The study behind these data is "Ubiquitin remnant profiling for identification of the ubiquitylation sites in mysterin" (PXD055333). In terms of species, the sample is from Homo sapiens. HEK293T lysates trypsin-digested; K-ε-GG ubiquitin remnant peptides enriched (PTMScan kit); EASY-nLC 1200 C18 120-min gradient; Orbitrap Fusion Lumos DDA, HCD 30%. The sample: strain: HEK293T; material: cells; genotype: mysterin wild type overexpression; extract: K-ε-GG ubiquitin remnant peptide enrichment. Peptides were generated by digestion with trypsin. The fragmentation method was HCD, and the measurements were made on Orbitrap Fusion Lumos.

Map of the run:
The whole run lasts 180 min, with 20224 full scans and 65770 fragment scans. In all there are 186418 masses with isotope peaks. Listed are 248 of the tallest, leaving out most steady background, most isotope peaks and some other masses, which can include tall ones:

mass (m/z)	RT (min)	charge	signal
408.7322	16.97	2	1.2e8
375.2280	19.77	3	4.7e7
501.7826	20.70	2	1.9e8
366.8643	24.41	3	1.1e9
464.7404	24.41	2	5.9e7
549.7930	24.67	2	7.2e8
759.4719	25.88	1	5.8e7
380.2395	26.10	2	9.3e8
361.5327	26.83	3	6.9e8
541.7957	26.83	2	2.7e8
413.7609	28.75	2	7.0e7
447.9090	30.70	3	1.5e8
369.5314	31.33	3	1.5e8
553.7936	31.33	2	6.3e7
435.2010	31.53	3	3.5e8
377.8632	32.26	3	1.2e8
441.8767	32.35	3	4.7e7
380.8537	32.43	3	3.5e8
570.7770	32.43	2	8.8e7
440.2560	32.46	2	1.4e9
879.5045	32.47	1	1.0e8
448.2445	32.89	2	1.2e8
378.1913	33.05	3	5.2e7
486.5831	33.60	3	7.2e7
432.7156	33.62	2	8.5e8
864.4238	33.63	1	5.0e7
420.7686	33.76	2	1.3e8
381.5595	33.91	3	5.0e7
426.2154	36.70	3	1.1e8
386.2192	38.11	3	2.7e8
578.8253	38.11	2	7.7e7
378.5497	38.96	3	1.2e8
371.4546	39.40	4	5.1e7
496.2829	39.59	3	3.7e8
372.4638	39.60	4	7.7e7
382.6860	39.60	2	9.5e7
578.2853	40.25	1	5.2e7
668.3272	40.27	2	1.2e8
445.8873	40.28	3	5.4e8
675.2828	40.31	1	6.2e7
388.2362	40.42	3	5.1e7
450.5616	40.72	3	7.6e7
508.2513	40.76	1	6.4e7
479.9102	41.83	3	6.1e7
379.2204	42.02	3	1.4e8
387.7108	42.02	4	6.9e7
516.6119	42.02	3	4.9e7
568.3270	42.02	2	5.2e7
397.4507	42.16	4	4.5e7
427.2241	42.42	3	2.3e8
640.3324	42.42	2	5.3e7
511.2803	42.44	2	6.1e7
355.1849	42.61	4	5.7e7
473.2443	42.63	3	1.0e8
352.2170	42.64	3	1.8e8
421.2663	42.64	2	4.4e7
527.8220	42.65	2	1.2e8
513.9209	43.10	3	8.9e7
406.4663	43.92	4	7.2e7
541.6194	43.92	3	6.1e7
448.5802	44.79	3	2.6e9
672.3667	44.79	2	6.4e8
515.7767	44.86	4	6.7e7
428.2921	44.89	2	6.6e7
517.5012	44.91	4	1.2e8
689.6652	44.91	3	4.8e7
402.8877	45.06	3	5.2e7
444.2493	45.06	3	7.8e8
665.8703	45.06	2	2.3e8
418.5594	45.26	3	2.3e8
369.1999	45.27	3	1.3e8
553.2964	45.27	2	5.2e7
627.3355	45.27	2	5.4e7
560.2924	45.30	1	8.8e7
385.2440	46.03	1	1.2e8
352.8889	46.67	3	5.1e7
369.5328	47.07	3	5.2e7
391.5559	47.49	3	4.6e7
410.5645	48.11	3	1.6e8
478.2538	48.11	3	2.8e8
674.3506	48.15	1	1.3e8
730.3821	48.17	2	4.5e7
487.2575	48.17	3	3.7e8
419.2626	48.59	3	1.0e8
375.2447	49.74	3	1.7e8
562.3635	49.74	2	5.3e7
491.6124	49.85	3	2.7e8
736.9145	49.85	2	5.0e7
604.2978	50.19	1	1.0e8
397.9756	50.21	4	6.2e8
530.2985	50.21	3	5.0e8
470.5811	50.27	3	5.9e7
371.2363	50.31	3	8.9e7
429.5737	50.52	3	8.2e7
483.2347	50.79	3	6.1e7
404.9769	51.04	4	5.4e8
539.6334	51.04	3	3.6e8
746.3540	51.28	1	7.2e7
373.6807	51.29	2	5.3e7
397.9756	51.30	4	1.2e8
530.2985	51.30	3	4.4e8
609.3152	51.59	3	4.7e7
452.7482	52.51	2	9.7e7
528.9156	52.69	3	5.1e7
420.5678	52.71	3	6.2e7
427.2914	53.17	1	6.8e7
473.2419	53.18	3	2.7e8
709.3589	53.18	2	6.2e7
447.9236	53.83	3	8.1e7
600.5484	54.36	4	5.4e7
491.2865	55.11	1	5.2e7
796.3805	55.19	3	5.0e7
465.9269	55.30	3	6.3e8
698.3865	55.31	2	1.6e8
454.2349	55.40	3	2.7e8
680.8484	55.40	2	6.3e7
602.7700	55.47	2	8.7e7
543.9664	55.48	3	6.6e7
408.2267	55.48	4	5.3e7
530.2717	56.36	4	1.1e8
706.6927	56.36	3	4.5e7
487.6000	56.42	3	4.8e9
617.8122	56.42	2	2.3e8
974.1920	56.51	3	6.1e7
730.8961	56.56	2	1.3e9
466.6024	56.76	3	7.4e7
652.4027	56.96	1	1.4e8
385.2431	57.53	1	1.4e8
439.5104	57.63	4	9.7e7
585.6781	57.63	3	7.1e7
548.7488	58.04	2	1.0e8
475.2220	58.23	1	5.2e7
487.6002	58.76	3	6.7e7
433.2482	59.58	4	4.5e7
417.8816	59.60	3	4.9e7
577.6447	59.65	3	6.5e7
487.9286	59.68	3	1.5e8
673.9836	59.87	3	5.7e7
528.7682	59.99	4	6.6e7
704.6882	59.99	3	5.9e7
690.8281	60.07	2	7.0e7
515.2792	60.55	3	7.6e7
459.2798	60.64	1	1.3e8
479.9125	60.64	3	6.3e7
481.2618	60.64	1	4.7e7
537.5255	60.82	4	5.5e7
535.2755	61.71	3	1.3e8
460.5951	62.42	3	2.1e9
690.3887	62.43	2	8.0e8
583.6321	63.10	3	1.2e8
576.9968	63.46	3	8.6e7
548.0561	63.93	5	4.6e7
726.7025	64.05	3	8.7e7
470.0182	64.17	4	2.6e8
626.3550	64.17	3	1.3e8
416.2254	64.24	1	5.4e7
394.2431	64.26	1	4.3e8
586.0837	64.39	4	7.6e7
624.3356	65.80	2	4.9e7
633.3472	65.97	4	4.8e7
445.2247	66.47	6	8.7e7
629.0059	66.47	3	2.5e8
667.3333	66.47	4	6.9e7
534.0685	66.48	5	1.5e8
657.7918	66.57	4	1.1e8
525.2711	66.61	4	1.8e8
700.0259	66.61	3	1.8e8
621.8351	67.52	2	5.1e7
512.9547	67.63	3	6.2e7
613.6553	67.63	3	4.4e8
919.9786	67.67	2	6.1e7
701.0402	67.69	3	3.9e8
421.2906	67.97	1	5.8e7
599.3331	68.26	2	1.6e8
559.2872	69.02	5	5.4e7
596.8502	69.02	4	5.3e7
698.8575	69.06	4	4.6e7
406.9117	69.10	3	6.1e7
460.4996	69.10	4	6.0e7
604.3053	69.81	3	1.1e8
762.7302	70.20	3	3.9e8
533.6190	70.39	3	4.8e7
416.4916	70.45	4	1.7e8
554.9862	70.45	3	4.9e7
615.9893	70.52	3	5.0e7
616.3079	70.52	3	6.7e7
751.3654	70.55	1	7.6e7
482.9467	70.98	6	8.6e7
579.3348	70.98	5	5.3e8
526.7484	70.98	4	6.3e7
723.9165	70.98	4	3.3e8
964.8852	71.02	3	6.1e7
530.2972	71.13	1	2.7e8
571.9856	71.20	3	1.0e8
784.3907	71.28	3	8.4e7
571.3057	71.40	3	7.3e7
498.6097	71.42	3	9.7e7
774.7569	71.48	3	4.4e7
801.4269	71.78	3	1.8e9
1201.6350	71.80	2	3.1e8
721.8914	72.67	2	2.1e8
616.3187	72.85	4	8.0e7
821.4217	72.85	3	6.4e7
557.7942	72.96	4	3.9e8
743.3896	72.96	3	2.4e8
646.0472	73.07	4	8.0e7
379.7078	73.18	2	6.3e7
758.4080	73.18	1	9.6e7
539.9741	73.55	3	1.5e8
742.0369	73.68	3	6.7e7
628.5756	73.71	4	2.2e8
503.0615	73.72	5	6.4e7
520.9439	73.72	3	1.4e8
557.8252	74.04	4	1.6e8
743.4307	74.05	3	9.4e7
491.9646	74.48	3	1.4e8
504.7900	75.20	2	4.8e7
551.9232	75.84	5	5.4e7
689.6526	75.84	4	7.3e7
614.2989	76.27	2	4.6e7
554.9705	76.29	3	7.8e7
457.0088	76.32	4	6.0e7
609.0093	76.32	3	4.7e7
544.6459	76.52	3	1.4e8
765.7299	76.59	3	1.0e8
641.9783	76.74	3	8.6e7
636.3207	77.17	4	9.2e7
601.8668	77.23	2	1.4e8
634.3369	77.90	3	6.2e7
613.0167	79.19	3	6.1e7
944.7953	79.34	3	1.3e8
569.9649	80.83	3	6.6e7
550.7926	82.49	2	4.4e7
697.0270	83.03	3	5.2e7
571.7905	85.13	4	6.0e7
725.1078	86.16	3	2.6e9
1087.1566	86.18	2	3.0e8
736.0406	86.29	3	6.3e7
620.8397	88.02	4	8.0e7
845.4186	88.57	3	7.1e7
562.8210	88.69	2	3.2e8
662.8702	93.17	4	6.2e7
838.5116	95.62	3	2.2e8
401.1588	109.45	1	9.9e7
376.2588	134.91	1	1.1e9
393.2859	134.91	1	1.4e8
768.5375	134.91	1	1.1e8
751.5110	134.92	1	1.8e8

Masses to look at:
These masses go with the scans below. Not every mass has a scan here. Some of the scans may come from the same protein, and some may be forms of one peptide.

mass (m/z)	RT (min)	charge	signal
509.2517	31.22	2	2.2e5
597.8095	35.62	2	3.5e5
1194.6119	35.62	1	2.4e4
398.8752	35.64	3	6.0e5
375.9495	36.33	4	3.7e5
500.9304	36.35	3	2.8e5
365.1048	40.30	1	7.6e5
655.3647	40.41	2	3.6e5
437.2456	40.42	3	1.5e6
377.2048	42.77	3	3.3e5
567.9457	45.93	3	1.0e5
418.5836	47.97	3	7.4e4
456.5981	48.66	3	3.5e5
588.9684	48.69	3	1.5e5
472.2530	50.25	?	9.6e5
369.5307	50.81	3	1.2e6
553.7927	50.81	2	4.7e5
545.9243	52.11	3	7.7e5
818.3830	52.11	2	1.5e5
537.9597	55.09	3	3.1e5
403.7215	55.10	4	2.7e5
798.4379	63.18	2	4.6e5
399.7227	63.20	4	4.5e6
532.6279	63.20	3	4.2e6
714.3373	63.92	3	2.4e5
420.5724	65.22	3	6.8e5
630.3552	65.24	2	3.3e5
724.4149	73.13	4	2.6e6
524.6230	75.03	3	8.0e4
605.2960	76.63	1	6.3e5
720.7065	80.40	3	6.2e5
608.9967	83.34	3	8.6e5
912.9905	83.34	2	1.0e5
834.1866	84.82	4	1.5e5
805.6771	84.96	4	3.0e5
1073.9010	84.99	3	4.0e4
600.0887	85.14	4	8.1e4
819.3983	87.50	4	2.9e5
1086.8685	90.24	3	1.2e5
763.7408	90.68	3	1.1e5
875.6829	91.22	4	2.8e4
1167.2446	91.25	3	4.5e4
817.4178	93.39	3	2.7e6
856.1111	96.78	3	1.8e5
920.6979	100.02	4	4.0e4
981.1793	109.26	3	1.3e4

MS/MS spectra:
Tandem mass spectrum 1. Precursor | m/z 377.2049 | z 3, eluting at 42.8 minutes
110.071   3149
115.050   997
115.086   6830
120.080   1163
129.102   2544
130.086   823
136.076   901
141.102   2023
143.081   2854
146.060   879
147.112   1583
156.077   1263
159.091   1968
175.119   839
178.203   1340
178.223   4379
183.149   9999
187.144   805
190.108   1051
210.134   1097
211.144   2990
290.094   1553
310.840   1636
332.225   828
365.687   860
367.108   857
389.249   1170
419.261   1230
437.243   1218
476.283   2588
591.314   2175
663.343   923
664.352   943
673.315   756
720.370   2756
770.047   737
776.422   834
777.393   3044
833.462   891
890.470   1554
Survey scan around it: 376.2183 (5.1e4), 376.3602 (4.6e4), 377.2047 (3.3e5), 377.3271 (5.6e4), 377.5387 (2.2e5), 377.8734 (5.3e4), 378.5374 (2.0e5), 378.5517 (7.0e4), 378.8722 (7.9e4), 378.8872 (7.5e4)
Fragment assignments:
147.11 → y(1)
389.25 → y(2)
476.28 → y(3)
591.31 → y(4)
777.39 → y(5)
890.47 → y(6)
143.08 → b(2)
129.10 → y(1)-H2O
130.09 → y(1)-NH3
115.09 → a(2)
159.09 → imm(W)
Putative peptide: AAPLWDSK(gg)K (very high)

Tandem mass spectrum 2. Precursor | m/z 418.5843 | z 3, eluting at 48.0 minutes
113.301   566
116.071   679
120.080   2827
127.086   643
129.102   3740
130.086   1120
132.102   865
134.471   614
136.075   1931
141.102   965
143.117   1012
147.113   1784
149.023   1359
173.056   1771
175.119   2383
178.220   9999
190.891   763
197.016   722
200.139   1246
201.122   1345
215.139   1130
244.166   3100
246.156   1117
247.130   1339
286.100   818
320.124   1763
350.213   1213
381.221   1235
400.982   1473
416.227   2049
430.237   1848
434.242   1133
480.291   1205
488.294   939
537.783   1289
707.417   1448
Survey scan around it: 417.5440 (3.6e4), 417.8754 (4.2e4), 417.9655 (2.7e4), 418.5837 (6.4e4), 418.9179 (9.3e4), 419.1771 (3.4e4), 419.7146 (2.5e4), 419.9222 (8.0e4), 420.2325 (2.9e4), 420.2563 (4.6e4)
Fragment assignments:
147.11 → y(1)
244.17 → y(2)
381.22 → y(3)
480.29 → y(4)
707.42 → y(6)
434.24 → b(4)
129.10 → y(1)-H2O
130.09 → y(1)-NH3
416.23 → b(4)-H2O
120.08 → imm(F)
Putative peptide: KFGTINIVHPK (very high)

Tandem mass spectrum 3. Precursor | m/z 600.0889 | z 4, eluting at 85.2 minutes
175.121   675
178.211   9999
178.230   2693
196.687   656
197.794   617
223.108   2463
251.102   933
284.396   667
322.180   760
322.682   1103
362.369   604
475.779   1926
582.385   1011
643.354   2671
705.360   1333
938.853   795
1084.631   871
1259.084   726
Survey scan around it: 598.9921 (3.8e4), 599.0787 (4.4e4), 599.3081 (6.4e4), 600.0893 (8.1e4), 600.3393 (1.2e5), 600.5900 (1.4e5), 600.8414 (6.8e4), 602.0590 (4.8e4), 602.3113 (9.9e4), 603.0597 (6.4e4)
Fragment assignments:
175.12 → y(1)
643.35 → y(4)
322.18 → y(4)++
475.78 → y(7)++
251.10 → b(2)
223.11 → a(2)
Putative peptide: SYLLVYYPHIVVPPLPEK(gg)R (low)

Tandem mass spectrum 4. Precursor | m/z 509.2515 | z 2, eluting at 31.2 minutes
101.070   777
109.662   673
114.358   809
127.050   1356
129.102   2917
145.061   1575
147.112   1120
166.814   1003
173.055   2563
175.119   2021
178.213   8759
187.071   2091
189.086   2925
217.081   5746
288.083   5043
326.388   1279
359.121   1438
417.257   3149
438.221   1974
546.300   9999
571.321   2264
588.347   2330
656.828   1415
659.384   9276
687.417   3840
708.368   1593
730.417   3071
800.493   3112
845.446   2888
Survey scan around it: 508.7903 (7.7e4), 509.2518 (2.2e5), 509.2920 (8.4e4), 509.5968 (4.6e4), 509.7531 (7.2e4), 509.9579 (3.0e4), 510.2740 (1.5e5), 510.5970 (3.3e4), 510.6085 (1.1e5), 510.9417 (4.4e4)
Fragment assignments:
175.12 → y(1)
417.26 → y(2)
546.30 → y(3)
659.38 → y(4)
730.42 → y(5)
845.45 → y(6)
173.06 → b(2)
288.08 → b(3)
359.12 → b(4)
145.06 → a(2)
187.07 → int(DA)
Putative peptide: GDDALEK(gg)R (very high)

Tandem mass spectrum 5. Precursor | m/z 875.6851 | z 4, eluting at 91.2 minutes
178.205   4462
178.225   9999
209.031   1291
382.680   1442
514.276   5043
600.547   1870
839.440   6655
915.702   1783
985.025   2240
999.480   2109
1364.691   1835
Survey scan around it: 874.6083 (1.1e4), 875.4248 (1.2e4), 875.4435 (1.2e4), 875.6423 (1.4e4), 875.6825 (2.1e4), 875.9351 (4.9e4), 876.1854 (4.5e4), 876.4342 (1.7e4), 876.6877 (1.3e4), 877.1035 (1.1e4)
Fragment assignments:
514.28 → y(4)
839.44 → y(7)
999.48 → y(8)
1364.69 → b(11)
Putative peptide: LSSIK(gg)SQTIYEIIDNSQGFYVC(cam)PVEPQNR (low)

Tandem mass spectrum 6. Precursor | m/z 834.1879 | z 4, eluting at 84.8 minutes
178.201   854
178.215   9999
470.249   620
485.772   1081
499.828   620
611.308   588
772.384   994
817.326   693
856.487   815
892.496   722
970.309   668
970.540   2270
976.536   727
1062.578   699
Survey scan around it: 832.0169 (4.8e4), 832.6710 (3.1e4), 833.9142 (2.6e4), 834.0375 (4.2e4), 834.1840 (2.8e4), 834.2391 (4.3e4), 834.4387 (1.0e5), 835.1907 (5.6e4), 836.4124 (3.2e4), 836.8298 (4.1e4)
Fragment assignments:
970.54 → y(8)
485.77 → y(8)++
892.50 → y(16)++
976.54 → y(18)++
Putative peptide: LPDYK(gg)PYPMYPATTSLVNVVPK(gg)LNATGR (very low)

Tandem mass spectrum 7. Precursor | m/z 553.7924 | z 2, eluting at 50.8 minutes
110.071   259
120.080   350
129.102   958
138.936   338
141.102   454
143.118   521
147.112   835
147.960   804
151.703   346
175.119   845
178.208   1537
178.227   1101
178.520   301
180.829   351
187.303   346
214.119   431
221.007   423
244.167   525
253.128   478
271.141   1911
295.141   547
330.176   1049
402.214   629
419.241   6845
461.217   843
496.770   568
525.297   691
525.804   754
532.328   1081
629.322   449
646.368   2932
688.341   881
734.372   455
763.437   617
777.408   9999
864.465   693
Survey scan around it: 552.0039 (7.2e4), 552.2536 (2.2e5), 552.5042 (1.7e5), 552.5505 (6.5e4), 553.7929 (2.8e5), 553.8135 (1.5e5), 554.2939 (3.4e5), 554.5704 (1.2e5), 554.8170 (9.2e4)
Fragment assignments:
175.12 → y(1)
419.24 → y(3)
532.33 → y(4)
646.37 → y(5)
777.41 → y(6)
330.18 → b(2)
461.22 → b(3)
688.34 → b(5)
402.21 → y(3)-NH3
120.08 → imm(F)
Putative peptide: SK(gg)MNIPFR (very high)

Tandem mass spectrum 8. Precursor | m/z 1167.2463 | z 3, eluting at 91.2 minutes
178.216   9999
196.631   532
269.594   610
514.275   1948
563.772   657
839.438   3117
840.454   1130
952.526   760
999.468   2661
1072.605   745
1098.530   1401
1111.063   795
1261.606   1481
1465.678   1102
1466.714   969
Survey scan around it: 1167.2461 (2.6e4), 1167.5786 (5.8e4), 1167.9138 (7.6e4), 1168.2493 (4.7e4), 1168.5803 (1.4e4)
Fragment assignments:
514.28 → y(4)
839.44 → y(7)
999.47 → y(8)
1098.53 → y(9)
1261.61 → y(10)
1465.68 → y(12)
1072.61 → b(9)
840.45 → b(7)-H2O
1111.06 → b(19)-H2O++
Putative peptide: LSSIK(gg)SQTIYEIIDNSQGFYVC(cam)PVEPQNR (high)

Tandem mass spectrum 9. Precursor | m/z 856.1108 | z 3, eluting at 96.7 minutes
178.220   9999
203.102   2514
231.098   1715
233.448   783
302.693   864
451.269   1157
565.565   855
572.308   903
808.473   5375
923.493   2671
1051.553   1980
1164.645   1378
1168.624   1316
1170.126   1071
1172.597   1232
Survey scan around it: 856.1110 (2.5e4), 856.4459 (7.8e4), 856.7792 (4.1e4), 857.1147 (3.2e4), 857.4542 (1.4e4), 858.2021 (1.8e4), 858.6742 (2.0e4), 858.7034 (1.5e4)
Fragment assignments:
451.27 → y(3)
808.47 → y(6)
923.49 → y(7)
1051.55 → y(8)
1164.65 → y(9)
1168.62 → y(18)++
231.10 → b(2)
203.10 → a(2)
572.31 → int(ITK(gg)D)
Putative peptide: TEPITK(gg)DLDFQLQDPFLLYR (high)

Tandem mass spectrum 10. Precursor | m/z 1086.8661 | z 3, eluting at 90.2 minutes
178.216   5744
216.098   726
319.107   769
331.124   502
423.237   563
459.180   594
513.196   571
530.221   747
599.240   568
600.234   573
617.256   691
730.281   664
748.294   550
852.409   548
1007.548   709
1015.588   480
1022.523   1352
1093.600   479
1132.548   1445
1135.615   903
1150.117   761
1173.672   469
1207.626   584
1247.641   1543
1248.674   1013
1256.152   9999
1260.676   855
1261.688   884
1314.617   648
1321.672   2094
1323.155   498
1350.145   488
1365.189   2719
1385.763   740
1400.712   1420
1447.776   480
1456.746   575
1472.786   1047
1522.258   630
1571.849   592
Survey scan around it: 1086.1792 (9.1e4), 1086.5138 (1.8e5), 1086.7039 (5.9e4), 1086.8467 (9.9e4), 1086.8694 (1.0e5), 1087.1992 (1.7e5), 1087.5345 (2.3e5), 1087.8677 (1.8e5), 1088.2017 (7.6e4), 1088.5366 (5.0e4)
Fragment assignments:
423.24 → y(3)
852.41 → y(7)
1022.52 → y(9)
1135.62 → y(10)
1248.67 → y(11)
1385.76 → y(12)
1472.79 → y(13)
1571.85 → y(14)
1150.12 → y(20)++
1207.63 → y(21)++
1256.15 → y(22)++
1321.67 → y(23)++
1365.19 → y(24)++
1400.71 → y(25)++
1522.26 → y(27)++
216.10 → b(2)
331.12 → b(3)
459.18 → b(4)
530.22 → b(5)
617.26 → b(6)
748.29 → b(7)
1247.64 → y(22)-NH3++
513.20 → b(5)-NH3
599.24 → b(6)-H2O
600.23 → b(6)-NH3
730.28 → b(7)-H2O
Putative peptide: NTDQASMPDNTAAQK(gg)VSHLLGINVTDFTR (very high)

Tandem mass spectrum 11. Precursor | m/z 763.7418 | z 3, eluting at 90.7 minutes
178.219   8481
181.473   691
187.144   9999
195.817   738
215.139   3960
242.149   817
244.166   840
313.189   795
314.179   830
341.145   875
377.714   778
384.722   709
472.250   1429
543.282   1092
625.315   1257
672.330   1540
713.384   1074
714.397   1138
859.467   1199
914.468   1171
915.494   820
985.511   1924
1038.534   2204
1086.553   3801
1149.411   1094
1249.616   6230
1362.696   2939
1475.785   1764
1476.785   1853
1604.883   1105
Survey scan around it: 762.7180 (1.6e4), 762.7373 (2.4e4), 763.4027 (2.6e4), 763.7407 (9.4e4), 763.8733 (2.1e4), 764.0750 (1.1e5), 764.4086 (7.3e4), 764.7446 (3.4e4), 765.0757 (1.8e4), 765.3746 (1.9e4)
Fragment assignments:
244.17 → y(2)
472.25 → y(5)
543.28 → y(6)
672.33 → y(7)
914.47 → y(8)
985.51 → y(9)
1086.55 → y(10)
1249.62 → y(11)
625.32 → y(11)++
1362.70 → y(12)
1475.79 → y(13)
215.14 → b(2)
187.14 → a(2)
242.15 → int(LQ)
313.19 → int(ALQ)
1476.79 → y(13) isotope
Putative peptide: TLAESALQLLYTAK(gg)EAGGNPK (very high)

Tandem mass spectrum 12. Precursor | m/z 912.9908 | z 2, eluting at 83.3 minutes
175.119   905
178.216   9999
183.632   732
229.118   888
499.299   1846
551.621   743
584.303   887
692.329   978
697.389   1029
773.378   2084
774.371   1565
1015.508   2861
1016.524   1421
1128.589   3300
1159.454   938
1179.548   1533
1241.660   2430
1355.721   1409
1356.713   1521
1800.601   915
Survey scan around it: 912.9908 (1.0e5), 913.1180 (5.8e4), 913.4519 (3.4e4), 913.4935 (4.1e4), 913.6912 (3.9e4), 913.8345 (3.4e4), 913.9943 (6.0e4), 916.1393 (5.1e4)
Fragment assignments:
175.12 → y(1)
499.30 → y(4)
773.38 → y(6)
1015.51 → y(7)
1128.59 → y(8)
1355.72 → y(10)
229.12 → b(2)
584.30 → b(5)
697.39 → b(6)
1356.71 → y(10) isotope
Putative peptide: DLLQNLLK(gg)C(cam)NPVQR (very high)

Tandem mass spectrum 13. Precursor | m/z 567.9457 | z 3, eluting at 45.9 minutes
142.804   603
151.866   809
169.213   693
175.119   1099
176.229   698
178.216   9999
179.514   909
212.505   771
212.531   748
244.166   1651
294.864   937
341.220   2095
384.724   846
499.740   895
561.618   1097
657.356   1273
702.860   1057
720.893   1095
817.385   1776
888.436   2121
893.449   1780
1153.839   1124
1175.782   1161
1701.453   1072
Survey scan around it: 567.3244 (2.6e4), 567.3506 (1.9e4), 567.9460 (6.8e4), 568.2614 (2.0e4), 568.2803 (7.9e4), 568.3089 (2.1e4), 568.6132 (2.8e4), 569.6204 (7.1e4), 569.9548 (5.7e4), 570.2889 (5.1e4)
Fragment assignments:
244.17 → y(2)
657.36 → y(6)
817.39 → y(7)
888.44 → y(8)
499.74 → y(9)-H2O++
Putative peptide: QDLSK(gg)QAC(cam)EGNLPK (high)

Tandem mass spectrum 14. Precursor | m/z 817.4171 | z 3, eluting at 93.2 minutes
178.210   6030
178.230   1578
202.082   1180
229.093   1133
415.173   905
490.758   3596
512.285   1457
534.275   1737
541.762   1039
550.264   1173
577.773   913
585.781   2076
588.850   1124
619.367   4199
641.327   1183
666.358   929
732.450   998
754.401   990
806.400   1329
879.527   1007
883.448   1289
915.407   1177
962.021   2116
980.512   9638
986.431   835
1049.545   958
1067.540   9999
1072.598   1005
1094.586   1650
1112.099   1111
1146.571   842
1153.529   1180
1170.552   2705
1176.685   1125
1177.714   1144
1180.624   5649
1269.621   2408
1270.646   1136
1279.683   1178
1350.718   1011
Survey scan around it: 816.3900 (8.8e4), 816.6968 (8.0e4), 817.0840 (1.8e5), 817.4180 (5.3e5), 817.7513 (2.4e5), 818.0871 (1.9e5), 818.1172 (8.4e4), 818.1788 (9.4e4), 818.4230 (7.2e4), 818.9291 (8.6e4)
Fragment assignments: no ion series assigned
Putative peptide: unassigned

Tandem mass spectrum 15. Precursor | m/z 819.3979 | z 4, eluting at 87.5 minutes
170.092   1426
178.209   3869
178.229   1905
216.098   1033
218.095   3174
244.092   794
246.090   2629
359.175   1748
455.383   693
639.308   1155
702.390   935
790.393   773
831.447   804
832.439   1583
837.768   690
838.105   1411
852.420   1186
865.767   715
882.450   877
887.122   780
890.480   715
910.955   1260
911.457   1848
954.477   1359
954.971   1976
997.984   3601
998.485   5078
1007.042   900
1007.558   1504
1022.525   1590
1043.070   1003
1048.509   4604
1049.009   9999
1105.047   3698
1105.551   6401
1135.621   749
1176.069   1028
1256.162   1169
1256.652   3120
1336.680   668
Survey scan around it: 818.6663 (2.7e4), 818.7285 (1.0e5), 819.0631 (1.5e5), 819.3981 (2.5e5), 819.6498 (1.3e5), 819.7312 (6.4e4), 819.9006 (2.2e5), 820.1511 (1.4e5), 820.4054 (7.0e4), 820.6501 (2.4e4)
Compared with scan 10, the neutral mass is about 15.99 Da heavier. Recurring here: that scan's b(2), y(7), y(9), y(10) and y(22)++.
Fragment assignments:
639.31 → y(5)
852.42 → y(7)
1022.53 → y(9)
1135.62 → y(10)
1007.04 → y(17)++
1256.16 → y(22)++
837.77 → y(22)+++
216.10 → b(2)
838.11 → y(22)+++ isotope
Putative peptide: NTDQASM(ox)PDNTAAQK(gg)VSHLLGINVTDFTR (high)

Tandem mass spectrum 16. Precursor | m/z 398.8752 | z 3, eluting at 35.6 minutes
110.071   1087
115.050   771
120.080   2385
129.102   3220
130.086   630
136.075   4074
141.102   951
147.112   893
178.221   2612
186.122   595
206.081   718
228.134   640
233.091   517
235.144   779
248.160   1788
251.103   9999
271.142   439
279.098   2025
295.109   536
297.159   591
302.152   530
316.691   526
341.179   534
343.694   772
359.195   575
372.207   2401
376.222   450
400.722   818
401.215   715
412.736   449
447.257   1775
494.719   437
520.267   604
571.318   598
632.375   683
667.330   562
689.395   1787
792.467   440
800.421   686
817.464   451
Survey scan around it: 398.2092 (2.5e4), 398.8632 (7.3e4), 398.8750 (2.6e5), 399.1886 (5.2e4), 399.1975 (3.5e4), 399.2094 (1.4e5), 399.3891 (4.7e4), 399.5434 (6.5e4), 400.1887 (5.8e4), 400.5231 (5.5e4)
Fragment assignments:
147.11 → y(1)
248.16 → y(2)
376.22 → y(3)
447.26 → y(4)
689.40 → y(5)
817.46 → y(6)
279.10 → b(2)
129.10 → y(1)-H2O
130.09 → y(1)-NH3
359.20 → y(3)-NH3
800.42 → y(6)-NH3
400.72 → y(6)-NH3++
251.10 → a(2)
228.13 → int(VQ)
136.08 → imm(Y)
Putative peptide: DYVQK(gg)AQTK (very high)

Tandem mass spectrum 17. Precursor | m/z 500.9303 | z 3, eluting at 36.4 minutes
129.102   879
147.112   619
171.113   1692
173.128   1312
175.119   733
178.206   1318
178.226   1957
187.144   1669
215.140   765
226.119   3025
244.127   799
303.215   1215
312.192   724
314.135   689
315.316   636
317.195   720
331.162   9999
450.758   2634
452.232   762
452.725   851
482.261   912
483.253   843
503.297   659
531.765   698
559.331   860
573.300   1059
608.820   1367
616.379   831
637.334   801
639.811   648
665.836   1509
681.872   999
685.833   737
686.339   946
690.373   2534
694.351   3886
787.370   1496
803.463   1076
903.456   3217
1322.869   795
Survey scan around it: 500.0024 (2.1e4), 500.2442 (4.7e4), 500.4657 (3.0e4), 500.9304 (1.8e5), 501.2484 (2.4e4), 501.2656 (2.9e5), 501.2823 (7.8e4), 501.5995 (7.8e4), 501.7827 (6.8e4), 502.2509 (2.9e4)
Fragment assignments:
175.12 → y(1)
303.22 → y(2)
616.38 → y(5)
903.46 → y(8)
452.23 → y(8)++
573.30 → y(9)++
608.82 → y(10)++
665.84 → y(11)++
694.35 → y(12)++
171.11 → b(2)
685.83 → y(12)-NH3++
686.34 → y(12)-NH3++ isotope
Putative peptide: IGNAK(gg)GDDALEKR (very high)

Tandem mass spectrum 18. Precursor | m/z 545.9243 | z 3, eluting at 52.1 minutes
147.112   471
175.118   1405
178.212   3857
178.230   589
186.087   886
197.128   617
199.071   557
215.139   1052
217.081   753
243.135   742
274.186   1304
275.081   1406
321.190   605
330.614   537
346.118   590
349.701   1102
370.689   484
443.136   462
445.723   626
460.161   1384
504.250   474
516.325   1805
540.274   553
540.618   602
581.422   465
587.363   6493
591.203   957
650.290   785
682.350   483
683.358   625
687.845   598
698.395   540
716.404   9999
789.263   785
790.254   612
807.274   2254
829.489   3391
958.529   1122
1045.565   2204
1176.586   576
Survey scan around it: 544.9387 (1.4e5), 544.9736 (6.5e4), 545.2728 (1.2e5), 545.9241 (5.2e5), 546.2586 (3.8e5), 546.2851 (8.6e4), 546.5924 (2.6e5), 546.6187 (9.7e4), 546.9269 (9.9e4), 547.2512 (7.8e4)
Fragment assignments:
175.12 → y(1)
274.19 → y(2)
516.33 → y(3)
587.36 → y(4)
716.40 → y(5)
829.49 → y(6)
958.53 → y(7)
1045.57 → y(8)
275.08 → b(2)
460.16 → b(4)
591.20 → b(5)
807.27 → b(7)
698.40 → y(5)-H2O
349.70 → y(5)-H2O++
443.14 → b(4)-NH3
789.26 → b(7)-H2O
790.25 → b(7)-NH3
186.09 → int(GQ)
199.07 → int(SE-H2O)
215.14 → int(EI-CO)
217.08 → int(SE)
243.14 → int(EI)
346.12 → int(C(cam)GQ)
Putative peptide: NC(cam)GQMSEIEAK(gg)VR (very high)

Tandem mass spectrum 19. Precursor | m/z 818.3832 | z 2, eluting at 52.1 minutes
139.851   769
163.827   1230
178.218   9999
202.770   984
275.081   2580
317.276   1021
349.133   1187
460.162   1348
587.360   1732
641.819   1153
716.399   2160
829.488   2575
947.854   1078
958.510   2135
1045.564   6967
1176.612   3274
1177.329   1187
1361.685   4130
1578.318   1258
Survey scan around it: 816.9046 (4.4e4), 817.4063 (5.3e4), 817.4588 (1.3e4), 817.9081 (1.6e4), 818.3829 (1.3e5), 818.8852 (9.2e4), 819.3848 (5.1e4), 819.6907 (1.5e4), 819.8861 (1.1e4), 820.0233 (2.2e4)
The same neutral mass as scan 18, at another charge and at about the same time. Recurring here: that scan's b(2), b(4), y(4), y(5), y(6) and y(8).
Fragment assignments:
587.36 → y(4)
716.40 → y(5)
829.49 → y(6)
1045.56 → y(8)
1176.61 → y(9)
1361.69 → y(11)
275.08 → b(2)
460.16 → b(4)
Putative peptide: NC(cam)GQMSEIEAK(gg)VR (very high)

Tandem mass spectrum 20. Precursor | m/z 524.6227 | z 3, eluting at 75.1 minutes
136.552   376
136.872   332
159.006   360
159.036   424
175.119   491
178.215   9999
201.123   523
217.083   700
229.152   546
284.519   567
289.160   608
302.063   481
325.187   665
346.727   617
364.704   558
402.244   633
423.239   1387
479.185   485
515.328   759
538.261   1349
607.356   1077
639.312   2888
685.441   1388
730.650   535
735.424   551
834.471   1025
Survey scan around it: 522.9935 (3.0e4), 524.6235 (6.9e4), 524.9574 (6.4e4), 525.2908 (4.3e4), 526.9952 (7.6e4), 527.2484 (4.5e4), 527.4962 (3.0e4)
Fragment assignments:
175.12 → y(1)
423.24 → y(3)
538.26 → y(4)
639.31 → y(5)
607.36 → b(6)
834.47 → b(8)
Putative peptide: VSHLLGINVTDFTR (high)

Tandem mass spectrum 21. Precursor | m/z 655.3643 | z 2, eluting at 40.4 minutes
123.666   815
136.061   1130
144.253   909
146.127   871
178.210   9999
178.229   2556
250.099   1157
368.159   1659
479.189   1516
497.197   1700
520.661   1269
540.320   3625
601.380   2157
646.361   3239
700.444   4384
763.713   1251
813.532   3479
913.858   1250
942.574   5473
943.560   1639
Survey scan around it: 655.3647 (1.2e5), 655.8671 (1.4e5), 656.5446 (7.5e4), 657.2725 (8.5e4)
Fragment assignments:
601.38 → y(4)
700.44 → y(5)
813.53 → y(6)
942.57 → y(7)
540.32 → y(8)++
368.16 → b(3)
497.20 → b(4)
479.19 → b(4)-H2O
646.36 → precursor-H2O++
Putative peptide: ETHEIVALK(gg)R (very high)

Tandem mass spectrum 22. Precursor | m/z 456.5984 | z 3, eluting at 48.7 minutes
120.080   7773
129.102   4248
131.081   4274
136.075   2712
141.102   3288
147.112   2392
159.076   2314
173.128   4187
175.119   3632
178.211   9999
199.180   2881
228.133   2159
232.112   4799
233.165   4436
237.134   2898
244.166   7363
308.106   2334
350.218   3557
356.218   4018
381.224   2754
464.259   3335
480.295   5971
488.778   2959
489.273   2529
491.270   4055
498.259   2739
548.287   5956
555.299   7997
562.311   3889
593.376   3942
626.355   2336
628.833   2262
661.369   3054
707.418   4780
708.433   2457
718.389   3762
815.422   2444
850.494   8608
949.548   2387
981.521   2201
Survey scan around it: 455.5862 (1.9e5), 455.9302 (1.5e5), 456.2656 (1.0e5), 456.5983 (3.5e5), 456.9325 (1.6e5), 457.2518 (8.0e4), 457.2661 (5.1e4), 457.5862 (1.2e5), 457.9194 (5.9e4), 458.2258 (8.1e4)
Compared with scan 2, the neutral mass is about 114.04 Da heavier. Recurring here: that scan's y(1), y(2), y(3), y(4) and y(6). Shifted by that mass: that scan's b(4) to 548.29.
Fragment assignments:
147.11 → y(1)
244.17 → y(2)
381.22 → y(3)
480.30 → y(4)
593.38 → y(5)
707.42 → y(6)
548.29 → b(4)
661.37 → b(5)
129.10 → y(1)-H2O
350.22 → int(IVH)
464.26 → int(NIVH)
120.08 → imm(F)
Putative peptide: K(gg)FGTINIVHPK (very high)

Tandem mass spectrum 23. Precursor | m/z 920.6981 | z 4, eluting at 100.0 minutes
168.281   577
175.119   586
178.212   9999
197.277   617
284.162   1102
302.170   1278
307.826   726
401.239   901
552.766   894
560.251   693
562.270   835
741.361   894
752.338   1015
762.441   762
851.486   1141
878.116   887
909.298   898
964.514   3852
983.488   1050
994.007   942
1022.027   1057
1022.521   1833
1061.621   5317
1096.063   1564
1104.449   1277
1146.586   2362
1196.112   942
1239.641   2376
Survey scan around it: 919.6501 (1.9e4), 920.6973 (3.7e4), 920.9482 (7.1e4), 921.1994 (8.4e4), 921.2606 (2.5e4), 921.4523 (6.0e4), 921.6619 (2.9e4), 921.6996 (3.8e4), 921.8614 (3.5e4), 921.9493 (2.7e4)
Fragment assignments:
175.12 → y(1)
851.49 → y(6)
1061.62 → y(8)
762.44 → y(12)++
964.51 → y(15)++
1022.03 → y(16)++
302.17 → b(3)
401.24 → b(4)
1104.45 → b(10)
284.16 → b(3)-H2O
1022.52 → y(16)++ isotope
Putative peptide: STLVC(cam)PDC(cam)GNVSVTFDPFC(cam)YLSVPLPISHK(gg)R (high)

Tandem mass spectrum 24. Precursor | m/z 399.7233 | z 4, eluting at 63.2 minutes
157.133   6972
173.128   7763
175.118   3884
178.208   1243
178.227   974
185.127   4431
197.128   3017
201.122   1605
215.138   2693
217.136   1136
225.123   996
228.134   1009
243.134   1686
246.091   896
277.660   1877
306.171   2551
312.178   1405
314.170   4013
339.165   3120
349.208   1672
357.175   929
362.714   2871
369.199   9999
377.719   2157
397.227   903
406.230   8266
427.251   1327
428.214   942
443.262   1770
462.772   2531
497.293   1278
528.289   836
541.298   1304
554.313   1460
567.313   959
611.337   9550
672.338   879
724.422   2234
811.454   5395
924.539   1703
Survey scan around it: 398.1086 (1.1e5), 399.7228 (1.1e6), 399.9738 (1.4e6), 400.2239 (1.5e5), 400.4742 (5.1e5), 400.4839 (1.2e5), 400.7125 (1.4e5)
Fragment assignments:
175.12 → y(1)
312.18 → y(2)
369.20 → y(3)
611.34 → y(4)
306.17 → y(4)++
724.42 → y(5)
362.71 → y(5)++
811.45 → y(6)
406.23 → y(6)++
924.54 → y(7)
462.77 → y(7)++
528.29 → y(8)++
185.13 → b(2)
314.17 → b(3)
427.25 → b(4)
541.30 → b(5)
672.34 → b(6)
397.23 → y(6)-H2O++
157.13 → a(2)
173.13 → int(LS-CO)
201.12 → int(LS)
215.14 → int(LE-CO)
225.12 → int(LE-H2O)
228.13 → int(LN)
243.13 → int(LE)
246.09 → int(NM)
339.17 → int(ELN-H2O)
357.18 → int(ELN)
443.26 → int(SLK(gg))
Putative peptide: ALELNMLSLK(gg)GHR (very high)

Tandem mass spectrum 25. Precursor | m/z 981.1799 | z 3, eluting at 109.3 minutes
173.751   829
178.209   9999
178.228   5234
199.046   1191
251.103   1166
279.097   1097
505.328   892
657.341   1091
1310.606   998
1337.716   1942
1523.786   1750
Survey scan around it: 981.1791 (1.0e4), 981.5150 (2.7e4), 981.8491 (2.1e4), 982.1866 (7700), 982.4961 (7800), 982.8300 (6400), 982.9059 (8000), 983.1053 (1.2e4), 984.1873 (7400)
Fragment assignments:
1337.72 → y(10)
1523.79 → y(11)
279.10 → b(2)
251.10 → a(2)
Putative peptide: DYIASLPFQVANVWPTK(gg)YGLLFER (low)

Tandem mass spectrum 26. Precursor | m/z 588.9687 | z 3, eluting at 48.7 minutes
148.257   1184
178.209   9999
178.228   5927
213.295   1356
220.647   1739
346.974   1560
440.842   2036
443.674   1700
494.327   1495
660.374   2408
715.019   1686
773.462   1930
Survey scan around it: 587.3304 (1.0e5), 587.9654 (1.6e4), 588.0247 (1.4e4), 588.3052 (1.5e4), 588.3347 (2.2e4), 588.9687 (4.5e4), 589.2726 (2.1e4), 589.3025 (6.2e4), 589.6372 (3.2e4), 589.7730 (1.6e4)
Fragment assignments:
660.37 → y(5)
773.46 → y(6)
Putative peptide: LTDNQTSTMIK(gg)ATAR (low)

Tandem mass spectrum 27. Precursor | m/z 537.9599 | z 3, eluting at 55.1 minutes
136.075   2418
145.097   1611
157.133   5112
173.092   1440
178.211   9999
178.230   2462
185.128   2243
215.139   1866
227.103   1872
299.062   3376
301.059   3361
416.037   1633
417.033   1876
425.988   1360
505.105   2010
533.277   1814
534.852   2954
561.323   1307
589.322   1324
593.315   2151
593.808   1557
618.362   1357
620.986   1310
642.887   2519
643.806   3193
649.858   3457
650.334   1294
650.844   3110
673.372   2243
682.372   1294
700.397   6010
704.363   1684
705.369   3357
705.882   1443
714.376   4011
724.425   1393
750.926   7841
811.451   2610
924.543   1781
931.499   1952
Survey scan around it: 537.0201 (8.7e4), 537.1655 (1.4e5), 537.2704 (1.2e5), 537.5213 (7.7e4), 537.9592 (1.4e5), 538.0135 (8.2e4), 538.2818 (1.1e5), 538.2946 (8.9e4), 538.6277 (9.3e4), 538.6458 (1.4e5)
Relative to scan 24, the neutral mass is about 15.99 Da heavier. Recurring here: scan 24's b(2), y(5), y(6) and y(7).
Fragment assignments:
724.43 → y(5)
811.45 → y(6)
924.54 → y(7)
593.32 → y(9)++
649.86 → y(10)++
714.38 → y(11)++
185.13 → b(2)
650.84 → b(11)++
705.37 → y(11)-H2O++
157.13 → a(2)
Putative peptide: ALELNM(ox)LSLK(gg)GHR (very high)

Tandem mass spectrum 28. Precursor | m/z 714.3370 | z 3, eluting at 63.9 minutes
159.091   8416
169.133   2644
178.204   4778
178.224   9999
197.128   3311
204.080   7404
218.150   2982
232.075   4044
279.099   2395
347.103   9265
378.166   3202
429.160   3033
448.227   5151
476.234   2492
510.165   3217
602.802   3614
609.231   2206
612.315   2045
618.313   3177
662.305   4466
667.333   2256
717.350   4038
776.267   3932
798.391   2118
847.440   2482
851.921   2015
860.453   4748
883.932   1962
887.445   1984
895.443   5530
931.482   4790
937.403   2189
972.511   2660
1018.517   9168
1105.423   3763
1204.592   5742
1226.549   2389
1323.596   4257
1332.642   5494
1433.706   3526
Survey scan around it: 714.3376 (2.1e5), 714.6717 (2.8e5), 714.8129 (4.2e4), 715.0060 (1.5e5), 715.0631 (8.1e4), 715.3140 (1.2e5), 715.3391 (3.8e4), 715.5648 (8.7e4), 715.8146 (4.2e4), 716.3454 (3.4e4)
Fragment assignments:
218.15 → y(2)
476.23 → y(4)
618.31 → y(6)
860.45 → y(7)
931.48 → y(8)
1018.52 → y(9)
1204.59 → y(10)
602.80 → y(10)++
1332.64 → y(12)
1433.71 → y(13)
717.35 → y(13)++
232.08 → b(2)
347.10 → b(3)
510.17 → b(4)
609.23 → b(5)
937.40 → b(9)
204.08 → a(2)
279.10 → int(DY)
378.17 → int(DYV)
159.09 → imm(W)
Putative peptide: C(cam)ADYVVTGAWSAK(gg)AAEEAK (very high)

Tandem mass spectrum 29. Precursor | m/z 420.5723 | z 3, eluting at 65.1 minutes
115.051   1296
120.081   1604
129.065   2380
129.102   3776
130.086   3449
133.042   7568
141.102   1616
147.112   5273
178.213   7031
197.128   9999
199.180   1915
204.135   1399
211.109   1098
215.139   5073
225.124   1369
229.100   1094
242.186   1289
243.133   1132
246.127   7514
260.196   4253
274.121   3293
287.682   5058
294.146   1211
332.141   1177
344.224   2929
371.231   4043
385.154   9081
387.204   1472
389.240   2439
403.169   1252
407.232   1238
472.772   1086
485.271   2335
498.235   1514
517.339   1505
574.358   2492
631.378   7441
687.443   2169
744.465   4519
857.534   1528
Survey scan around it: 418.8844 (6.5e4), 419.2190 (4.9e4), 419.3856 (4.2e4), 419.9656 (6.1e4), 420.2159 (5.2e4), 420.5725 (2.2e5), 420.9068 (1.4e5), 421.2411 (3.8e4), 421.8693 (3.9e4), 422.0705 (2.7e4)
Fragment assignments:
147.11 → y(1)
260.20 → y(2)
389.24 → y(3)
631.38 → y(4)
744.47 → y(5)
857.53 → y(6)
243.13 → b(2)
403.17 → b(3)
129.10 → y(1)-H2O
130.09 → y(1)-NH3
242.19 → y(2)-H2O
371.23 → y(3)-H2O
225.12 → b(2)-H2O
385.15 → b(3)-H2O
498.24 → b(4)-H2O
215.14 → a(2)
246.13 → int(IC(cam)-CO)
274.12 → int(IC(cam))
387.20 → int(IC(cam)L)
485.27 → int(LK(gg)E)
133.04 → imm(C(cam))
Putative peptide: EIC(cam)LLK(gg)ELK (very high)

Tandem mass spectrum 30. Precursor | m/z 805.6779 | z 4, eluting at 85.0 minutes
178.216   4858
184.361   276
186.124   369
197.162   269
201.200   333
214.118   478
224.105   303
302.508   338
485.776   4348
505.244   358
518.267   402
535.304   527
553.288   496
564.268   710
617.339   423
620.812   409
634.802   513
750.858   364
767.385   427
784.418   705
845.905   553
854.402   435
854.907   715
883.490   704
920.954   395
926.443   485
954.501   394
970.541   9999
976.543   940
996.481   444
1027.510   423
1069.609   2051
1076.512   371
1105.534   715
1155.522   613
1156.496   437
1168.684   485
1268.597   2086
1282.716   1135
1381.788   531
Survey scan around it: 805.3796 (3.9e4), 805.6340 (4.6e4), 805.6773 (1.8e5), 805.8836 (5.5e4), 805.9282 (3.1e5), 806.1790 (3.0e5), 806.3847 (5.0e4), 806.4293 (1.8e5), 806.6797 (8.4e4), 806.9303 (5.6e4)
Fragment assignments:
518.27 → y(5)
970.54 → y(8)
485.78 → y(8)++
1069.61 → y(9)
535.30 → y(9)++
1168.68 → y(10)
1282.72 → y(11)
1381.79 → y(12)
976.54 → y(18)++
1105.53 → b(9)
1268.60 → b(10)
634.80 → b(10)++
883.49 → y(16)-H2O++
854.40 → b(15)-H2O++
854.91 → b(15)-NH3++
186.12 → int(VN-CO)
214.12 → int(VN)
Putative peptide: LPDYKPYPMYPATTSLVNVVPK(gg)LNATGR (high)

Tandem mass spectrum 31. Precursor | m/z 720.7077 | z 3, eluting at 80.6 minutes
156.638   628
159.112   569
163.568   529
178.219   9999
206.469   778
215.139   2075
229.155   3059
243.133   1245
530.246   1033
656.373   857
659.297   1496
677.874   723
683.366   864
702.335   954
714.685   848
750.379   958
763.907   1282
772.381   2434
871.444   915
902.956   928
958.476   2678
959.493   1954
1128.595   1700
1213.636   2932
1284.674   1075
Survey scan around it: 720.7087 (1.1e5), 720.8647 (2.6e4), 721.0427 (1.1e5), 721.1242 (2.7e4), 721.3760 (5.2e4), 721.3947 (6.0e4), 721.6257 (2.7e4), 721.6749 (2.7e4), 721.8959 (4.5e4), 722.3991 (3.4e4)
Fragment assignments:
530.25 → y(4)
659.30 → y(5)
772.38 → y(6)
871.44 → y(7)
958.48 → y(8)
1128.60 → y(10)
1284.67 → y(12)
763.91 → y(13)++
902.96 → y(15)++
959.49 → y(16)++
243.13 → b(2)
215.14 → a(2)
Putative peptide: ELLDYK(gg)GVGISVLEMSHR (very high)

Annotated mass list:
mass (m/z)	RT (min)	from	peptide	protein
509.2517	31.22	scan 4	GDDALEK(gg)R	PSAT1
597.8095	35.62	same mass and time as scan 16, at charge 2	DYVQK(gg)AQTK	MYH9 (or a close relative)
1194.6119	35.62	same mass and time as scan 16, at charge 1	DYVQK(gg)AQTK	MYH9 (or a close relative)
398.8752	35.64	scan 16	DYVQK(gg)AQTK	MYH9 (or a close relative)
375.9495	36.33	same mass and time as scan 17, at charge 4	IGNAK(gg)GDDALEKR	PSAT1
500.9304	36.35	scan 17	IGNAK(gg)GDDALEKR	PSAT1
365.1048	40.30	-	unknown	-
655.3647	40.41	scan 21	ETHEIVALK(gg)R	CDK5
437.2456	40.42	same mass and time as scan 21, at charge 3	ETHEIVALK(gg)R	CDK5
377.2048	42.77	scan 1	AAPLWDSK(gg)K	PRKAG1 (or a close relative)
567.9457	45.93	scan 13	QDLSK(gg)QAC(cam)EGNLPK	ANAPC1
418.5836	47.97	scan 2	KFGTINIVHPK	PSAT1
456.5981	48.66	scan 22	K(gg)FGTINIVHPK	PSAT1
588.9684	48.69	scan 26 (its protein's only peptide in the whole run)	LTDNQTSTMIK(gg)ATAR (uncertain)	AGO4 (or a close relative), if the peptide is right (rests on one peptide)
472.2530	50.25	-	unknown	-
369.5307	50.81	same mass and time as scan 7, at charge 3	SK(gg)MNIPFR	PSAT1
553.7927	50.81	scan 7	SK(gg)MNIPFR	PSAT1
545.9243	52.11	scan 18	NC(cam)GQMSEIEAK(gg)VR	TLN1
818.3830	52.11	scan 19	NC(cam)GQMSEIEAK(gg)VR	TLN1
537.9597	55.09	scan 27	ALELNM(ox)LSLK(gg)GHR	PSAT1
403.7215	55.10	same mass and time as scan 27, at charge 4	ALELNM(ox)LSLK(gg)GHR	PSAT1
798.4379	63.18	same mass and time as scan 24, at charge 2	ALELNMLSLK(gg)GHR	PSAT1
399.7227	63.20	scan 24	ALELNMLSLK(gg)GHR	PSAT1
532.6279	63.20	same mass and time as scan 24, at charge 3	ALELNMLSLK(gg)GHR	PSAT1
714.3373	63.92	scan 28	C(cam)ADYVVTGAWSAK(gg)AAEEAK	PSAT1
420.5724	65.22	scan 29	EIC(cam)LLK(gg)ELK	CDK5
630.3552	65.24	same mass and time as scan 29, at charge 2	EIC(cam)LLK(gg)ELK	CDK5
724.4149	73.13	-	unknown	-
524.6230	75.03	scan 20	VSHLLGINVTDFTR	MYH9
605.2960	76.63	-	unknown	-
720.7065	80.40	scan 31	ELLDYK(gg)GVGISVLEMSHR	PSAT1
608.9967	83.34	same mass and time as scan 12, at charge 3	DLLQNLLK(gg)C(cam)NPVQR	CDK5
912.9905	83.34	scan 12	DLLQNLLK(gg)C(cam)NPVQR	CDK5
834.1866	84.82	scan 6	LPDYK(gg)PYPMYPATTSLVNVVPK(gg)LNATGR (only a guess)	CDK5, if the peptide is right
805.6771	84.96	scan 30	LPDYKPYPMYPATTSLVNVVPK(gg)LNATGR	CDK5
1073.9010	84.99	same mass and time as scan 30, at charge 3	LPDYKPYPMYPATTSLVNVVPK(gg)LNATGR	CDK5
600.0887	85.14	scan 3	SYLLVYYPHIVVPPLPEK(gg)R (uncertain)	SNX4, if the peptide is right
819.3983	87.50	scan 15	NTDQASM(ox)PDNTAAQK(gg)VSHLLGINVTDFTR	MYH9
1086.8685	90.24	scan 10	NTDQASMPDNTAAQK(gg)VSHLLGINVTDFTR	MYH9
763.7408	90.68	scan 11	TLAESALQLLYTAK(gg)EAGGNPK	TLN1
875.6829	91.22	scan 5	LSSIK(gg)SQTIYEIIDNSQGFYVC(cam)PVEPQNR (uncertain)	PSAT1, if the peptide is right
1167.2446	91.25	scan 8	LSSIK(gg)SQTIYEIIDNSQGFYVC(cam)PVEPQNR	PSAT1
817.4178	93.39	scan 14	unknown	-
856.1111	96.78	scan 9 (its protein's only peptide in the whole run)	TEPITK(gg)DLDFQLQDPFLLYR	DCP1B (rests on one peptide)
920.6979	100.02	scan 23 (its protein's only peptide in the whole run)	STLVC(cam)PDC(cam)GNVSVTFDPFC(cam)YLSVPLPISHK(gg)R	USP11 (rests on one peptide)
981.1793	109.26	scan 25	DYIASLPFQVANVWPTK(gg)YGLLFER (uncertain)	ANAPC1, if the peptide is right

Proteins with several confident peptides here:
- Scans 2, 4, 7, 8, 17, 22, 24, 27, 28 and 31: 8 peptides of Phosphoserine aminotransferase (PSAT1, Q9Y617). These scans cover residues 28-45, 98-127, 270-319 and 324-336 of its 370 residues. Scan 5 may belong here too.
- Scans 10, 15, 16 and 20: 3 peptides of Myosin-9 (MYH9, P35579). These scans cover residues 359-387 and 399-407 of its 1960 residues. 1 of the peptides could also come from a close relative.
- Scans 11, 18 and 19: 2 peptides of Talin-1 (TLN1, Q9Y490). These scans cover residues 285-297 and 1767-1787 of its 2541 residues.
- Scans 12, 21, 29 and 30: 4 peptides of Cyclin-dependent kinase 5 (CDK5, Q00535). These scans cover residues 25-34, 51-59 and 233-274 of its 292 residues. Scan 6 may belong here too.